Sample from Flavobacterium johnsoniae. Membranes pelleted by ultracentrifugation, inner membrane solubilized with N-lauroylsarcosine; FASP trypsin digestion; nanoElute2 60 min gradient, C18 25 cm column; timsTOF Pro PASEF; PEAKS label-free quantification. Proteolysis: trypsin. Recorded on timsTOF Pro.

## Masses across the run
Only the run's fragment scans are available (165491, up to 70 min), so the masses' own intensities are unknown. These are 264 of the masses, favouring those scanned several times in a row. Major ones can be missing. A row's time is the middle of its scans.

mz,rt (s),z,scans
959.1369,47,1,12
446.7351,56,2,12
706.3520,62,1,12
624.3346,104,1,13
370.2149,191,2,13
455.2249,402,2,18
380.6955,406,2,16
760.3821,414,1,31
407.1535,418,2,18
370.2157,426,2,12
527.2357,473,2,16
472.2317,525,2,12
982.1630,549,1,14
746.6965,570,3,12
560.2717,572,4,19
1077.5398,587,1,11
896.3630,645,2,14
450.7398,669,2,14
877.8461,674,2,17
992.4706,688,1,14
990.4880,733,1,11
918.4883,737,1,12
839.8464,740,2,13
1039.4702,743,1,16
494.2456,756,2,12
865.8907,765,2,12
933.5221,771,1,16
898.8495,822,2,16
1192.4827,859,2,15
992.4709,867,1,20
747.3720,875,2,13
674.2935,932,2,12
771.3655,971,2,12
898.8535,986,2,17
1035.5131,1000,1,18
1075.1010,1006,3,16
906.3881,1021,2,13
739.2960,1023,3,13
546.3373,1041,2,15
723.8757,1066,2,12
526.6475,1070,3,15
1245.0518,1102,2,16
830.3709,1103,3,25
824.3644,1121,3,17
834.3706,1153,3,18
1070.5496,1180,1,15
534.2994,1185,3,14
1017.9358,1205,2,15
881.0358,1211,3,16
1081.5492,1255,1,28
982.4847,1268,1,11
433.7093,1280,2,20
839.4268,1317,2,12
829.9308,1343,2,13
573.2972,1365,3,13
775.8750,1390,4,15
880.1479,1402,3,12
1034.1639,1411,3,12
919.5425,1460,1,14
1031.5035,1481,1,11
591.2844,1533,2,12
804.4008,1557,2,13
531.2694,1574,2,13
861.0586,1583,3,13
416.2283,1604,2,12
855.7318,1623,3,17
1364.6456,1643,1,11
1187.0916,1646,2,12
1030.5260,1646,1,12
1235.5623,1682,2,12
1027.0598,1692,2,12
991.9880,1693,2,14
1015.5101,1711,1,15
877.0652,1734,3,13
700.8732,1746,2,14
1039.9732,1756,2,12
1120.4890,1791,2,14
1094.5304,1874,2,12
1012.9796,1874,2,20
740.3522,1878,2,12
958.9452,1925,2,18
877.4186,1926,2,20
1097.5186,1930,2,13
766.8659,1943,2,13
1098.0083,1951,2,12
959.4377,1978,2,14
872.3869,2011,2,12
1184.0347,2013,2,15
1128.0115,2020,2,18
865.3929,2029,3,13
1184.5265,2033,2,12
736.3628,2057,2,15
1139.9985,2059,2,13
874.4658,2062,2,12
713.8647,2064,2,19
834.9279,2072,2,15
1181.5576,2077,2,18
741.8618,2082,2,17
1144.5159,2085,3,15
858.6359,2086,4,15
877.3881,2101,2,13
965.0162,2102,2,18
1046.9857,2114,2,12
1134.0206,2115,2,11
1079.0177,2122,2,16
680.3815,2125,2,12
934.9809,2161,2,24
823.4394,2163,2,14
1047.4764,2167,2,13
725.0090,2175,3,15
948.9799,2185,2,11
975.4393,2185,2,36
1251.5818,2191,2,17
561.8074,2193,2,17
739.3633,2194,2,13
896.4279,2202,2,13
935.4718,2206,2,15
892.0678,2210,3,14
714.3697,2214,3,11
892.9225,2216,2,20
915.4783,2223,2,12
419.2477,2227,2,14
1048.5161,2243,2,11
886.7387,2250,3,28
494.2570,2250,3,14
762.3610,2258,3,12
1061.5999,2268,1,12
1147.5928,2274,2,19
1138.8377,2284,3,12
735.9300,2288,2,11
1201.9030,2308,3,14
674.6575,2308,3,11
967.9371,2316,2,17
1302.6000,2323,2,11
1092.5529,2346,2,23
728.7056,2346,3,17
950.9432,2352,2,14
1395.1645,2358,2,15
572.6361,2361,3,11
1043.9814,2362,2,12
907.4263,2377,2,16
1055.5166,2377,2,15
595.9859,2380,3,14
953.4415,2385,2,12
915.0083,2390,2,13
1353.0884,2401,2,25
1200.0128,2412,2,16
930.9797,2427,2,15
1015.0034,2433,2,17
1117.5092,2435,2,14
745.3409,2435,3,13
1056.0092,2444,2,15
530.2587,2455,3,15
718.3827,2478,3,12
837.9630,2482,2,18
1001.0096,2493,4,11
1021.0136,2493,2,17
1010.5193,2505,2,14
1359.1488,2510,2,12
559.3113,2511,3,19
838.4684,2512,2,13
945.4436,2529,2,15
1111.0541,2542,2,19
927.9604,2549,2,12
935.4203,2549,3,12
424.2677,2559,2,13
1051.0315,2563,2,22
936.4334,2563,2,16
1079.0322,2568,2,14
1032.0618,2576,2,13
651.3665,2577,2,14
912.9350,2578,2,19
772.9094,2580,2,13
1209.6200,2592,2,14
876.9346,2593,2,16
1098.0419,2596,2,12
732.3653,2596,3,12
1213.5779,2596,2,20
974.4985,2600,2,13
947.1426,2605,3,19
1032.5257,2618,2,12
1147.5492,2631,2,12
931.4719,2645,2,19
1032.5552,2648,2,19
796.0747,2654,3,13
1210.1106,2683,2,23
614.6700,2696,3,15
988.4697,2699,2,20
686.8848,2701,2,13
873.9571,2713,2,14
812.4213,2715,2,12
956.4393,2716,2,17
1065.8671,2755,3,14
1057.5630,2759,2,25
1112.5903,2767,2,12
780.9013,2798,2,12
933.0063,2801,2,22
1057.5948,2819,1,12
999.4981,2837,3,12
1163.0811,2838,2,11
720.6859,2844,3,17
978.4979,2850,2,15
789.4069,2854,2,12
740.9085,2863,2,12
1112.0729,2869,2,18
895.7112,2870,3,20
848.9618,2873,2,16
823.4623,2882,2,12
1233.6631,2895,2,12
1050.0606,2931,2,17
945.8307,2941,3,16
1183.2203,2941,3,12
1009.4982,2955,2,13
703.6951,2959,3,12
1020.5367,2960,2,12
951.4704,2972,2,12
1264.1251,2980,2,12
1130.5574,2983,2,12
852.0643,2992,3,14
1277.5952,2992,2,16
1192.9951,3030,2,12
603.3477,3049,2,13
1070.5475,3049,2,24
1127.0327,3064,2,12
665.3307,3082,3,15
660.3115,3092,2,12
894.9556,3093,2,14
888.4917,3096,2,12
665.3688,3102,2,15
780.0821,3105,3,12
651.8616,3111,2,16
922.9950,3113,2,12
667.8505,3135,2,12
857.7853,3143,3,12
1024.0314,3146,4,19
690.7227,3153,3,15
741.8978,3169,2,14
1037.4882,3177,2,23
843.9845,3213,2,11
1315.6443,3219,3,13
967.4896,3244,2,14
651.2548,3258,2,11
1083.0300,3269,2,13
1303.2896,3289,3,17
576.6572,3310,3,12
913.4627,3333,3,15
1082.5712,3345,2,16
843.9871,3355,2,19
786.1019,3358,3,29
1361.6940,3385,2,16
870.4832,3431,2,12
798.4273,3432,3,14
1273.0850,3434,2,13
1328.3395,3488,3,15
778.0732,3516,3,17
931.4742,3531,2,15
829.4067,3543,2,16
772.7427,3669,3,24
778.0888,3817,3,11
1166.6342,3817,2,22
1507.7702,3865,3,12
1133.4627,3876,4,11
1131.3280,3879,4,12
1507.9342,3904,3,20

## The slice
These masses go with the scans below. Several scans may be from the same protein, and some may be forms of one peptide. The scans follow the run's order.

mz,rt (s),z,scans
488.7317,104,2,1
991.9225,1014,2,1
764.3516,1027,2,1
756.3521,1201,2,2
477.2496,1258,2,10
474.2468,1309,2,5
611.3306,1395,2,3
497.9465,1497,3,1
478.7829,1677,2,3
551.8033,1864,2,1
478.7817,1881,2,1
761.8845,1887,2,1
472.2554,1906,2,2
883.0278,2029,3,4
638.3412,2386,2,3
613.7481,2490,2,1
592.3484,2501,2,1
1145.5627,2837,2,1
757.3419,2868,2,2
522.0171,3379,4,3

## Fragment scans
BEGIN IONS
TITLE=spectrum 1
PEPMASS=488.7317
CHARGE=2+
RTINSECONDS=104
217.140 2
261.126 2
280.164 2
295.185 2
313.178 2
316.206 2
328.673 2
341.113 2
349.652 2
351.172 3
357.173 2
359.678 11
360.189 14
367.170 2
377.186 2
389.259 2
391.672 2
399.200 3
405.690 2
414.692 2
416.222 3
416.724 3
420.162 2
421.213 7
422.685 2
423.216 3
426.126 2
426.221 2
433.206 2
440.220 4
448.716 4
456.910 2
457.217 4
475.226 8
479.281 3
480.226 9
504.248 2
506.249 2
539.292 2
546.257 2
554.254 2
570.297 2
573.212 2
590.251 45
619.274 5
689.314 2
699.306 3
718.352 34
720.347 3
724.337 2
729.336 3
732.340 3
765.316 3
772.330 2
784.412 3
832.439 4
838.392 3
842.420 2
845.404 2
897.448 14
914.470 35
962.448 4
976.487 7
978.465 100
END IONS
Annotated peaks: no ion series assigned
Plausible peptides: no peptide assigned

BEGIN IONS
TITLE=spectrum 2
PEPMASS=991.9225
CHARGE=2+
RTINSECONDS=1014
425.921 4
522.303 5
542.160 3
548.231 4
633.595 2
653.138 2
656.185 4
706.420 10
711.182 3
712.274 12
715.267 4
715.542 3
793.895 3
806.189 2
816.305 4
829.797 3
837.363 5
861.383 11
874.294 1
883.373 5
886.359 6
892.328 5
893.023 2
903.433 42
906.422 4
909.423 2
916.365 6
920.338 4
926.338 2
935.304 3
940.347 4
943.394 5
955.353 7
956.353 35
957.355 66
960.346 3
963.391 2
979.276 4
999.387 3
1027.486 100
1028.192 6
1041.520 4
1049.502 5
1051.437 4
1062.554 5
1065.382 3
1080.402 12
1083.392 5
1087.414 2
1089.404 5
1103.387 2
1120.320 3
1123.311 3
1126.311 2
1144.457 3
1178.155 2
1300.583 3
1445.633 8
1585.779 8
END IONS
Annotated peaks: no ion series assigned
Plausible peptides: no peptide assigned

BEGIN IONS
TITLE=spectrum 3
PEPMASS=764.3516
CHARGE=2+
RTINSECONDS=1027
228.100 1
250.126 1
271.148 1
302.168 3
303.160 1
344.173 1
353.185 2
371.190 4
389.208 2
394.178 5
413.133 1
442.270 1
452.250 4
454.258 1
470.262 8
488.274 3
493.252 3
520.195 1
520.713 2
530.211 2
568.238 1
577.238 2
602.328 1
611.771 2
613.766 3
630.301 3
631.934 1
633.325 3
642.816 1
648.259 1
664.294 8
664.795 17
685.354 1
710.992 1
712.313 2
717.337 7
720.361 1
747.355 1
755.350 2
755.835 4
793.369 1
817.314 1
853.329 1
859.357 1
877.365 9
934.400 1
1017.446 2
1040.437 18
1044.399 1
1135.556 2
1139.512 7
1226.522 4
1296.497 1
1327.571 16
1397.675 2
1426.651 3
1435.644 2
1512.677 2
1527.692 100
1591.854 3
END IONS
Annotated peaks:
b3	302.168
b4-H2O	371.190
b4	389.208
y3	394.178
b5-H2O	470.262
b5	488.274
y4	493.252
y8²⁺	520.713
y10²⁺	613.766
y5	630.301
b6-H2O	633.325
y11²⁺	664.294
y6	717.337
precursor-H2O²⁺	755.350
precursor-NH3²⁺	755.835
b7-H2O	793.369
y7-H2O	859.357
y7	877.365
b9-H2O	1017.446
y8	1040.437
y9	1139.512
y10	1226.522
y11	1327.571
y12	1426.651
precursor	1527.692
Plausible peptides:
1. TVTSVYC(cam)SHVC(cam)SK (99%)
Protein: Bacteroides conjugative transposon transposase TnpA-like protein (Fjoh_3593, A5FDV8)

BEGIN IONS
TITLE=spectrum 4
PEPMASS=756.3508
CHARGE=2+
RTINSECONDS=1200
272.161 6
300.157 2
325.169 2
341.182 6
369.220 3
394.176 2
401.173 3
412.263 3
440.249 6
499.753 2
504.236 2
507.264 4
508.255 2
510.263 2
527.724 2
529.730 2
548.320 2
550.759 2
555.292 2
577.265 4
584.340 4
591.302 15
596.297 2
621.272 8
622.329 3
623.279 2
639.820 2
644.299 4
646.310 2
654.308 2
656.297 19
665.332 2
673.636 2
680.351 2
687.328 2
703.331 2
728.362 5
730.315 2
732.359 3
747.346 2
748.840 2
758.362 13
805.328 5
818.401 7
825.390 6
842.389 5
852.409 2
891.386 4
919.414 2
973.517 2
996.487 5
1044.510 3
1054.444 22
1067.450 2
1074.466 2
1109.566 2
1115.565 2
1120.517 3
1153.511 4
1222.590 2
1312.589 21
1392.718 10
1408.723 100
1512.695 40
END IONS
Annotated peaks:
b3	272.161
b4-H2O	341.182
y3	394.176
b5-H2O	440.249
y4	507.264
y8²⁺	527.724
b10-H2O²⁺	550.759
y9²⁺	577.265
y11²⁺	656.297
precursor-H2O²⁺	747.346
y7	891.386
y8	1054.444
y9	1153.511
Plausible peptides:
1. TVASVYC(cam)SHIC(cam)SK (99%)
Protein: a variant or close relative of Bacteroides conjugative transposon transposase TnpA-like protein (Fjoh_3593, A5FDV8)

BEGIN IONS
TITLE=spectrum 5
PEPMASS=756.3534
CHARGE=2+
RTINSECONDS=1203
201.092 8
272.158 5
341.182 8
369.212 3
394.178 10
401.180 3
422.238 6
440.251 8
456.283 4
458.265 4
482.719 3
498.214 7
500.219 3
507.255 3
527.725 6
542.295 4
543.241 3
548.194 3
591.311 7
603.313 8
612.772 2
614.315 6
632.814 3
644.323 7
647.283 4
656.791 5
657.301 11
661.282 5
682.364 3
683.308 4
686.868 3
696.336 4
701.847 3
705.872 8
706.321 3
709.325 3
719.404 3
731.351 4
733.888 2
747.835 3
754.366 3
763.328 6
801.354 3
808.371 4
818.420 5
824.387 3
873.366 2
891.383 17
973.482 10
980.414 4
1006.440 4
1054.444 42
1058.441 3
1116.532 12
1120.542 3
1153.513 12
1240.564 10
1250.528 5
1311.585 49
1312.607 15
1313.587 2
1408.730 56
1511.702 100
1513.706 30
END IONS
The same precursor as scan 4 and at about the same time. The peaks in common include that scan's b3, y3, y4, y7, y8, y8²⁺ and y9.
Annotated peaks:
b3	272.158
b4-H2O	341.182
y3	394.178
b5-H2O	440.251
b5	458.265
internal-C(cam)SHI	498.214
y4	507.255
y8²⁺	527.725
internal-YC(cam)SH	548.194
b6-H2O	603.313
y5	644.323
y11-H2O²⁺	647.283
b12²⁺	683.308
y6	731.351
precursor-NH3²⁺	747.835
y7-H2O	873.366
y7	891.383
y8	1054.444
y9	1153.513
y10	1240.564
y11	1311.585
precursor	1511.702
Plausible peptides:
1. TVASVYC(cam)SHIC(cam)SK (99%)
Protein: a variant or close relative of Bacteroides conjugative transposon transposase TnpA-like protein (Fjoh_3593, A5FDV8)

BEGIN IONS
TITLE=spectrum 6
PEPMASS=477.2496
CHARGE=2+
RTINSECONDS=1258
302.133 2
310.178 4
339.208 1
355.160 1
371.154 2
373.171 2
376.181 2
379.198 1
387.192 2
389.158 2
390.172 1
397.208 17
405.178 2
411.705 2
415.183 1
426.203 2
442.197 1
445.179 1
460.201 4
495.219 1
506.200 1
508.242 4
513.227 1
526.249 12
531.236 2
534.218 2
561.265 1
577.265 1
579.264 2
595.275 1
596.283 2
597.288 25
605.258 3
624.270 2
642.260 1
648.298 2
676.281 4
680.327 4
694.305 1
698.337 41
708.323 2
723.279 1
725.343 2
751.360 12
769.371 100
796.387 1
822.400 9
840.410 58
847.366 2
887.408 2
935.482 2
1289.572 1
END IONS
Annotated peaks: no ion series assigned
Plausible peptides: no reliable match

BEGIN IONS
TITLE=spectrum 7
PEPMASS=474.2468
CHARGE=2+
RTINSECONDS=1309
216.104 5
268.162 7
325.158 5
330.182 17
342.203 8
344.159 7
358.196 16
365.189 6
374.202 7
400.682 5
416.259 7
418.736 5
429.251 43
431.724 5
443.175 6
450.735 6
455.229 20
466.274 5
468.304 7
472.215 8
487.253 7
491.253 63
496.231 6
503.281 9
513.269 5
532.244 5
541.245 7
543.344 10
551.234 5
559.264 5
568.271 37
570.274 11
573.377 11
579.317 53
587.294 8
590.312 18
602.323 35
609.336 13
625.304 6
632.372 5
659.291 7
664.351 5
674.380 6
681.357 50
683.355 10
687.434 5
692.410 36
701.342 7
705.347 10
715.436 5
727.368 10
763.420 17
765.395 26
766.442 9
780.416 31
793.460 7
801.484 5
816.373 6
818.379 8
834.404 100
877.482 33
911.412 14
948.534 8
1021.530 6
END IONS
Annotated peaks: no ion series assigned
Plausible peptides: no confident match

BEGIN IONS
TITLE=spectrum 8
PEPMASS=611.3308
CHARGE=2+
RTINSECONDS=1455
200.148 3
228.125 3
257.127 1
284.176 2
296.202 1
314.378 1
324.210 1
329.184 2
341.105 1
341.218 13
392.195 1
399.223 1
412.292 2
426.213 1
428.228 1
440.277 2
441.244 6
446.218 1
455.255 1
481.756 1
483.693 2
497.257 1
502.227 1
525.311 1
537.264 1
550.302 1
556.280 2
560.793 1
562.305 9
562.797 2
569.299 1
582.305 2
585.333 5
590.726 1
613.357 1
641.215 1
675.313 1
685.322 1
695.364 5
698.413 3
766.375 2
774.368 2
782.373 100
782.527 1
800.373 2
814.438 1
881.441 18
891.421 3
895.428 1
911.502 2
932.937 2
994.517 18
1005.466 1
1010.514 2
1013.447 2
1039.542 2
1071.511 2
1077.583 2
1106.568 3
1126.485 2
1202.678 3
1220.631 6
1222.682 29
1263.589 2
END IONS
Annotated peaks:
b3	341.218
y5	685.322
y6	782.373
y7	881.441
y8	994.517
Plausible peptides:
1. NILVPMQHNR (99%)
Protein: DNA polymerase-3 subunit epsilon (SAMN05444388_104127, A0A1M5MCA9)

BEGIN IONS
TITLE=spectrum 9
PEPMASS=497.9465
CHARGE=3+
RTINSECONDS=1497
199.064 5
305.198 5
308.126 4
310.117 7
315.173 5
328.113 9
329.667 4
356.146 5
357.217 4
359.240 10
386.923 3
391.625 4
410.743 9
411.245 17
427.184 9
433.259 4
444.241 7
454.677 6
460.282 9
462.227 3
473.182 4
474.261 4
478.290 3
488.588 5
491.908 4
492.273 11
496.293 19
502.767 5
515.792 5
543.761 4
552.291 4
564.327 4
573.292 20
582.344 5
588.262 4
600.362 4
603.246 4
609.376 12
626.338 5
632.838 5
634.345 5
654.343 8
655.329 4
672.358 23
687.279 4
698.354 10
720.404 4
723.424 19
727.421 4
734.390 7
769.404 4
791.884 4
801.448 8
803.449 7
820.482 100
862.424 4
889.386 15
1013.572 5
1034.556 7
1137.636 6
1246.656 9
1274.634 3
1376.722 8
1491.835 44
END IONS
Annotated peaks:
y5²⁺	305.198
b3	357.217
y3	359.240
y7²⁺	410.743
b4	444.241
y8²⁺	460.282
y4-H2O	478.290
precursor-NH3³⁺	492.273
y4	496.293
y9-H2O²⁺	515.792
b5	573.292
y5	609.376
y11²⁺	632.838
b6-H2O	654.343
b6-NH3	655.329
b6	672.358
y6	723.424
b7	769.404
y7-NH3	803.449
y7	820.482
y11-H2O	1246.656
precursor	1491.835
Plausible peptides:
1. KVESEVPNLHALR (99%)
Protein: Osmosensitive K+ channel His kinase sensor (Fjoh_1971, A5FIH2)

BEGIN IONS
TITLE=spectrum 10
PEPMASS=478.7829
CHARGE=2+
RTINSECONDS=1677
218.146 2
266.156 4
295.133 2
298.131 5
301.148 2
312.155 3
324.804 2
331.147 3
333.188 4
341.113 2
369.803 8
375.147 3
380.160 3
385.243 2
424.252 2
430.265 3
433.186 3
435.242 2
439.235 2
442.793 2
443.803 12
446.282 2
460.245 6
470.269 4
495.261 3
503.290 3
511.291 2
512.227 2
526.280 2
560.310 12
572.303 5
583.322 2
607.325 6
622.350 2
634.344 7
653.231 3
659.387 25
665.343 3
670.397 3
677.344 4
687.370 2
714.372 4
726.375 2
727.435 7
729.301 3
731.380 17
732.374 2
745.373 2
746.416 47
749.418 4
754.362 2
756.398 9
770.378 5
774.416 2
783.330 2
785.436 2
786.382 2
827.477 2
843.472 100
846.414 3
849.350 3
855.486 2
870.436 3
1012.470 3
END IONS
Annotated peaks:
y3	333.188
precursor-NH3²⁺	470.269
b5	511.291
y5	560.310
y6	659.387
y7	746.416
y8	843.472
Plausible peptides:
1. IPSVNLGTR (99%)
Protein: a variant or close relative of Bacteroides conjugative transposon transposase TnpA-like protein (Fjoh_3593, A5FDV8)

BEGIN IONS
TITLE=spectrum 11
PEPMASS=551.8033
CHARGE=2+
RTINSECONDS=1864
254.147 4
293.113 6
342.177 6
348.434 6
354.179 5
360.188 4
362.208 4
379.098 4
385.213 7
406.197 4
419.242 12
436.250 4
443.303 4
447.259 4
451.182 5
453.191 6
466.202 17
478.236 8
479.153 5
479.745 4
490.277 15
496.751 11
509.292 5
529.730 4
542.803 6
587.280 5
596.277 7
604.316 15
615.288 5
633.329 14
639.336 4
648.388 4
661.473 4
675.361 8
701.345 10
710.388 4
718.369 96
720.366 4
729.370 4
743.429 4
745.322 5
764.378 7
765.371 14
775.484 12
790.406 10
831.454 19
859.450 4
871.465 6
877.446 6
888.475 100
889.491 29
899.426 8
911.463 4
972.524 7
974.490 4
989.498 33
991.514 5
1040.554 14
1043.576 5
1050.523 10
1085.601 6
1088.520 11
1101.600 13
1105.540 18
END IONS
Annotated peaks:
b3-H2O	254.147
internal-INN	342.177
y3	419.242
y4	490.277
precursor-H2O²⁺	542.803
y5	604.316
y6-NH3	701.345
y6	718.369
y7	831.454
y8	888.475
b9-NH3	911.463
Plausible peptides:
1. LTGINNAMLR (99%)
Protein: DNA polymerase-3 subunit epsilon (SAMN05444388_104127, A0A1M5MCA9)

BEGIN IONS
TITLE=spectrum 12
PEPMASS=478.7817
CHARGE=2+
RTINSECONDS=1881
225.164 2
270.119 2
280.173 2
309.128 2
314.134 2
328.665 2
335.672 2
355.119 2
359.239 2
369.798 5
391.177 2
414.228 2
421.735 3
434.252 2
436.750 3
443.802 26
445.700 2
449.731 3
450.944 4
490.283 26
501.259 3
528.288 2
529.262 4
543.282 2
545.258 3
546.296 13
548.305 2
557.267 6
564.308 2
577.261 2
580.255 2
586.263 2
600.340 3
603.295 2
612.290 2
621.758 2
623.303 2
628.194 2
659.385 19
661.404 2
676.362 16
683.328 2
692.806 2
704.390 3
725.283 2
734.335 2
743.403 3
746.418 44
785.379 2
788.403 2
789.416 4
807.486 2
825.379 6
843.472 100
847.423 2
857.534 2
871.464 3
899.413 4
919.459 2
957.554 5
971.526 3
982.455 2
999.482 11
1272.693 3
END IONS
Annotated peaks:
y5-H2O	528.288
y5	546.296
y6	659.385
y7	746.418
y8	843.472
Plausible peptides:
1. IPSINLGSR (99%)
Protein: Bacteroides conjugative transposon transposase TnpA-like protein (Fjoh_3593, A5FDV8)

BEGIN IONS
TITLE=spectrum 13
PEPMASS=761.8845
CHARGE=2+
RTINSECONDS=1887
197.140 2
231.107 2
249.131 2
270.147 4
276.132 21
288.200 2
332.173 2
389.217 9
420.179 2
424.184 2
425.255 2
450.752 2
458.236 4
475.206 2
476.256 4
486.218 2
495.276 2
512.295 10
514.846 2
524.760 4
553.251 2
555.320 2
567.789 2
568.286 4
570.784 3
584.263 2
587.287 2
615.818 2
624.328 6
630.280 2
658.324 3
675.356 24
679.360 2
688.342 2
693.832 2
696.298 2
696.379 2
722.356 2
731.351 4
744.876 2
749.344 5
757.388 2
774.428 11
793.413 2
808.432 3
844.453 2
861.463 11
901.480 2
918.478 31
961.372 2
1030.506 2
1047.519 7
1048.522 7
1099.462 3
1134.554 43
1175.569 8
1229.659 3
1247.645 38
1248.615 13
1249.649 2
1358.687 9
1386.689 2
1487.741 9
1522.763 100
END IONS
Annotated peaks:
b2	276.132
y2	288.200
b3	389.217
y3	425.255
b4-H2O	458.236
b4	476.256
y4-NH3	495.276
y4	512.295
y10²⁺	567.789
b5-H2O	587.287
y11-NH3²⁺	615.818
y11²⁺	624.328
y5-NH3	658.324
y5	675.356
y12-H2O²⁺	679.360
y12²⁺	688.342
b7	749.344
y6-NH3	757.388
y6	774.428
y7	861.463
y8	918.478
y9-NH3	1030.506
y9	1047.519
y9 M+1	1048.522
y10	1134.554
y11	1247.645
y12-NH3	1358.687
precursor	1522.763
Plausible peptides:
1. FQISEGSVYSHIR (99%)
Protein: Bacteroides conjugative transposon transposase TnpA-like protein (Fjoh_3593, A5FDV8)

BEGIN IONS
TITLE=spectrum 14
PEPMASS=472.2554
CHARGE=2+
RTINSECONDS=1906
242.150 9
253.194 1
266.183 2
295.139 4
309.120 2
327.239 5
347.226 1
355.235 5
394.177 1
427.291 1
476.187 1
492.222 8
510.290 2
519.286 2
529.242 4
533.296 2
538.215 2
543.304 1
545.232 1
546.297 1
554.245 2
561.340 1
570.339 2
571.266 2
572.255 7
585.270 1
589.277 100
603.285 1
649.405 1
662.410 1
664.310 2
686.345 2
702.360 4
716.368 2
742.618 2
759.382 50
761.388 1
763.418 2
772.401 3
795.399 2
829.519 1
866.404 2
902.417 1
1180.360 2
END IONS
Annotated peaks:
b3	242.150
y5²⁺	295.139
a4	327.239
b4	355.235
y4	492.222
y5-H2O	571.266
y5-NH3	572.255
y5	589.277
y6	702.360
y7	759.382
Plausible peptides:
1. ALGIPMADR (99%)
Protein: DNA polymerase-3 subunit epsilon (SAMN05444388_104127, A0A1M5MCA9)

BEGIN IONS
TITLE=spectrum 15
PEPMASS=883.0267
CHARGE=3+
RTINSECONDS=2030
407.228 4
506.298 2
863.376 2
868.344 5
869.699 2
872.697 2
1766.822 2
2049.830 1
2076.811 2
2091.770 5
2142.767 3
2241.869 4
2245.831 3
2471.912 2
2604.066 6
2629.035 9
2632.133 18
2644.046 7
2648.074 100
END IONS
Annotated peaks: no ion series assigned
Plausible peptides: no reliable match

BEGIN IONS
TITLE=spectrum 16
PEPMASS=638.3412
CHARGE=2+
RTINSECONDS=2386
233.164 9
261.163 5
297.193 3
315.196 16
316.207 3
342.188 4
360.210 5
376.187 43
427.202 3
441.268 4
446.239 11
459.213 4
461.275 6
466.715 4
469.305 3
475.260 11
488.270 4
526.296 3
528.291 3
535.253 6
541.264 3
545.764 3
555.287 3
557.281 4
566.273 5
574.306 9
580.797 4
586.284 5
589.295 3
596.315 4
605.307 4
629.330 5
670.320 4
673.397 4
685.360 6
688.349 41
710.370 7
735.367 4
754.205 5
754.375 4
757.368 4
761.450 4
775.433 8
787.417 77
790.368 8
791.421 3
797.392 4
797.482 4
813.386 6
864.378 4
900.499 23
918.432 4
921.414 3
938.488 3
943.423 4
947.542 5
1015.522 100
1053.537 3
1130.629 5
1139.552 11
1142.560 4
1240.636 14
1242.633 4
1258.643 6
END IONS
Annotated peaks:
a2	233.164
b2	261.163
y3-H2O	297.193
b3	376.187
y4	446.239
y5-NH3	557.281
y5	574.306
precursor-H2O²⁺	629.330
b6-NH3	685.360
y6	688.349
y7	787.417
y8	900.499
y9	1015.522
Plausible peptides:
1. FLDIVNQMPAK (99%)
Protein: DNA polymerase-3 subunit epsilon (SAMN05444388_104127, A0A1M5MCA9)

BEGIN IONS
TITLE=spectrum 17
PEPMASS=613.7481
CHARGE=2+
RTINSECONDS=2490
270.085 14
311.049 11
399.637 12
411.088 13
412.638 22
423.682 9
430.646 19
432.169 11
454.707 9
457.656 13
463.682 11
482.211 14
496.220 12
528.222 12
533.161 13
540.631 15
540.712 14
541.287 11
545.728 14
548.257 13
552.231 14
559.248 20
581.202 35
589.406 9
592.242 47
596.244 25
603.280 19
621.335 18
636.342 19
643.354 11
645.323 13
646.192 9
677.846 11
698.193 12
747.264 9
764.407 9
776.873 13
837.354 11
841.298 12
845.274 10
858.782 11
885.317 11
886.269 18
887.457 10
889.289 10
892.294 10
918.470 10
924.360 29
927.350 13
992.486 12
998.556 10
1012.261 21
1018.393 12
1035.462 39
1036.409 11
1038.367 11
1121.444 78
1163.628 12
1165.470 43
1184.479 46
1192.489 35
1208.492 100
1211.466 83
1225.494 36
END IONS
Annotated peaks: no ion series assigned
Plausible peptides: none found

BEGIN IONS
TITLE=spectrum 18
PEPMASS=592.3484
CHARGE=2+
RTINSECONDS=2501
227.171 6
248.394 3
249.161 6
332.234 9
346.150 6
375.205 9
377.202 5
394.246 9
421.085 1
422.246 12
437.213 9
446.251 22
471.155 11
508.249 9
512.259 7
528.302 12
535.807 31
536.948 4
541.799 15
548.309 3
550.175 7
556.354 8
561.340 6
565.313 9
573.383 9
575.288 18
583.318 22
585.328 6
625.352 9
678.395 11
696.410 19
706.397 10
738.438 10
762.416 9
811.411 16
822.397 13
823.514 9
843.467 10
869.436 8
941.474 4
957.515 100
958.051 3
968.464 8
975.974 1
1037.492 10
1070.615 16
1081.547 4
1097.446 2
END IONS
Annotated peaks:
b2	227.171
internal-LNF	375.205
y7²⁺	422.246
b8-NH3²⁺	446.251
y9²⁺	535.807
y5-H2O	565.313
y5	583.318
y6-H2O	678.395
y6	696.410
b6	738.438
y7	843.467
y8	957.515
y9	1070.615
Plausible peptides:
1. ILNFLHLGEK (99%)
Protein: KAP P-loop domain protein (Fjoh_2126, A5FI21)

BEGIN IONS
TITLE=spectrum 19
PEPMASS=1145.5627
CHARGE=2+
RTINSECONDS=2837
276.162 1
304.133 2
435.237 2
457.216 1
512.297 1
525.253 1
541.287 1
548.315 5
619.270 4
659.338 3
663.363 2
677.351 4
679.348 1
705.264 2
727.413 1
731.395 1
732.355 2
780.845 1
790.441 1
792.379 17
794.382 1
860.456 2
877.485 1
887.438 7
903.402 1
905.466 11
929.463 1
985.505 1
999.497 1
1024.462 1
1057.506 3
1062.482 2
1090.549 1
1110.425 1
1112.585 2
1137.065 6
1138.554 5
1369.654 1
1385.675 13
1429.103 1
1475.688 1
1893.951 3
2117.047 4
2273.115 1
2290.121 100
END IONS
Annotated peaks:
b3-H2O	304.133
b5	548.315
y5	619.270
b6-H2O	659.338
b6	677.351
y6	732.355
b7	792.379
b8	905.466
precursor-NH3²⁺	1137.065
y12	1385.675
precursor	2290.121
Plausible peptides:
1. SSFLIEDIPLNNTNINDNEK (90%)
Protein: KAP P-loop domain protein (Fjoh_2126, A5FI21)

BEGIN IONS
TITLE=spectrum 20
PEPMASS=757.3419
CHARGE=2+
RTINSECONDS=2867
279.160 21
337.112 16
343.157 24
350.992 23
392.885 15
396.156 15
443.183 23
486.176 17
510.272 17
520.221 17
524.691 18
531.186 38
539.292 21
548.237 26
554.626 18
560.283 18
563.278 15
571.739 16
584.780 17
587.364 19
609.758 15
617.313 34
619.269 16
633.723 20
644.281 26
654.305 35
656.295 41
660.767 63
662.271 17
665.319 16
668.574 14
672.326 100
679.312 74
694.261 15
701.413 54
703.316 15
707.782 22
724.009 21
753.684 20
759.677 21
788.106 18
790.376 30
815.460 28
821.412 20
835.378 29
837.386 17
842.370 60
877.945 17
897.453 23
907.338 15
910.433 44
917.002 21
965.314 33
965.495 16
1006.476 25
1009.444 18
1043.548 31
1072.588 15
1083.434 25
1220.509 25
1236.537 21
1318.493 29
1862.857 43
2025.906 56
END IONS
Annotated peaks:
y5-NH3	548.237
b6-H2O	654.305
y6-NH3	662.271
b6	672.326
y6	679.312
b7	835.378
y7	842.370
Plausible peptides:
1. SEIDNLYNGNDFI (60%)
Protein: Bacteroides conjugative transposon transposase TnpA-like protein (Fjoh_3593, A5FDV8), if the peptide is right

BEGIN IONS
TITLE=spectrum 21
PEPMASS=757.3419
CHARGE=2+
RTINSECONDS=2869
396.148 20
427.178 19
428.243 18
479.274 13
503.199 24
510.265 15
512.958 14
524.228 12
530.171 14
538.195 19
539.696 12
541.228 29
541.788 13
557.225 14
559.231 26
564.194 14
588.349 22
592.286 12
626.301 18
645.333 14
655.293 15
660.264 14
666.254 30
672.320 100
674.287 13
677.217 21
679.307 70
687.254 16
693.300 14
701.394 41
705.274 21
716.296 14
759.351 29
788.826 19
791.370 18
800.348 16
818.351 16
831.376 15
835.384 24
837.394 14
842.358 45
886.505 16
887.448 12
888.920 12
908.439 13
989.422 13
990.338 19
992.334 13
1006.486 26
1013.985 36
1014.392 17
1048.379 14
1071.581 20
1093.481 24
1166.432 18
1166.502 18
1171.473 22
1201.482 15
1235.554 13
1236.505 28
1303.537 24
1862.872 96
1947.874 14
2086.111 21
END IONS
Annotated peaks:
b4-H2O	427.178
b5-H2O	541.228
b5	559.231
b6-NH3	655.293
b6	672.320
y6	679.307
b7-NH3	818.351
b7	835.384
y7	842.358
b9-NH3	989.422
y10-H2O	1166.502
Plausible peptides:
1. SEIDNLYNGNDFI (90%)
Protein: Bacteroides conjugative transposon transposase TnpA-like protein (Fjoh_3593, A5FDV8)

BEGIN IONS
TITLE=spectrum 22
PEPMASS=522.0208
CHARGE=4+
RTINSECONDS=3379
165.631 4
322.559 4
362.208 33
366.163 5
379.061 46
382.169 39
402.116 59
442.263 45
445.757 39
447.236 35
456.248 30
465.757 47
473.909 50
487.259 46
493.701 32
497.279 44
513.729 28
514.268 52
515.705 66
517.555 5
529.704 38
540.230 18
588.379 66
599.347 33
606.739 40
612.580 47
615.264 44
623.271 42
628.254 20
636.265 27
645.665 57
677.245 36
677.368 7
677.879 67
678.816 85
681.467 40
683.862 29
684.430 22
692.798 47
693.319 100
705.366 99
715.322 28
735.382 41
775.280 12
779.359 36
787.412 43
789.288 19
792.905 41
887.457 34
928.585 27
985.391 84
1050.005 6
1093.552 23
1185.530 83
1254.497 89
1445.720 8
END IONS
Annotated peaks: no ion series assigned
Plausible peptides: unassigned

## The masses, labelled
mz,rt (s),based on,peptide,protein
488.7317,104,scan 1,not assigned,-
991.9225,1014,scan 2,not assigned,-
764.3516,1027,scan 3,TVTSVYC(cam)SHVC(cam)SK,Bacteroides conjugative transposon transposase TnpA-like protein (A5FDV8)
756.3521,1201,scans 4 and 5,TVASVYC(cam)SHIC(cam)SK,a variant or close relative of Bacteroides conjugative transposon transposase TnpA-like protein (A5FDV8)
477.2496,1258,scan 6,not assigned,-
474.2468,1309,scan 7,not assigned,-
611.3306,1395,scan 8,NILVPMQHNR,DNA polymerase-3 subunit epsilon (A0A1M5MCA9)
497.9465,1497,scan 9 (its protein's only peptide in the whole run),KVESEVPNLHALR,Osmosensitive K+ channel His kinase sensor (A5FIH2) (rests on one peptide)
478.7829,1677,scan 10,IPSVNLGTR,a variant or close relative of Bacteroides conjugative transposon transposase TnpA-like protein (A5FDV8)
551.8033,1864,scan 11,LTGINNAMLR,DNA polymerase-3 subunit epsilon (A0A1M5MCA9)
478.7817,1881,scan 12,IPSINLGSR,Bacteroides conjugative transposon transposase TnpA-like protein (A5FDV8)
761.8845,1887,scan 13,FQISEGSVYSHIR,Bacteroides conjugative transposon transposase TnpA-like protein (A5FDV8)
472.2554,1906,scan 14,ALGIPMADR,DNA polymerase-3 subunit epsilon (A0A1M5MCA9)
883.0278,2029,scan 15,not assigned,-
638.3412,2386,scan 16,FLDIVNQMPAK,DNA polymerase-3 subunit epsilon (A0A1M5MCA9)
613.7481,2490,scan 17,not assigned,-
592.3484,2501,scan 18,ILNFLHLGEK,KAP P-loop domain protein (A5FI21)
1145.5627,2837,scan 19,SSFLIEDIPLNNTNINDNEK,KAP P-loop domain protein (A5FI21)
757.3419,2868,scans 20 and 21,SEIDNLYNGNDFI,Bacteroides conjugative transposon transposase TnpA-like protein (A5FDV8)
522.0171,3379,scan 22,not assigned,-

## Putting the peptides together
- Scans 3, 4, 5, 10, 12, 13 and 21: 6 peptides of Bacteroides conjugative transposon transposase TnpA-like protein (Fjoh_3593, A5FDV8) or of its close relatives. Scan 20 may belong here too.
- Scans 8, 11, 14 and 16: 4 peptides of DNA polymerase-3 subunit epsilon (SAMN05444388_104127, A0A1M5MCA9). These scans cover residues 59-68, 141-149, 192-202 and 429-438 of its 459 residues.
- Scans 18 and 19: 2 peptides of KAP P-loop domain protein (Fjoh_2126, A5FI21). These scans cover residues 187-206 and 691-700 of its 945 residues.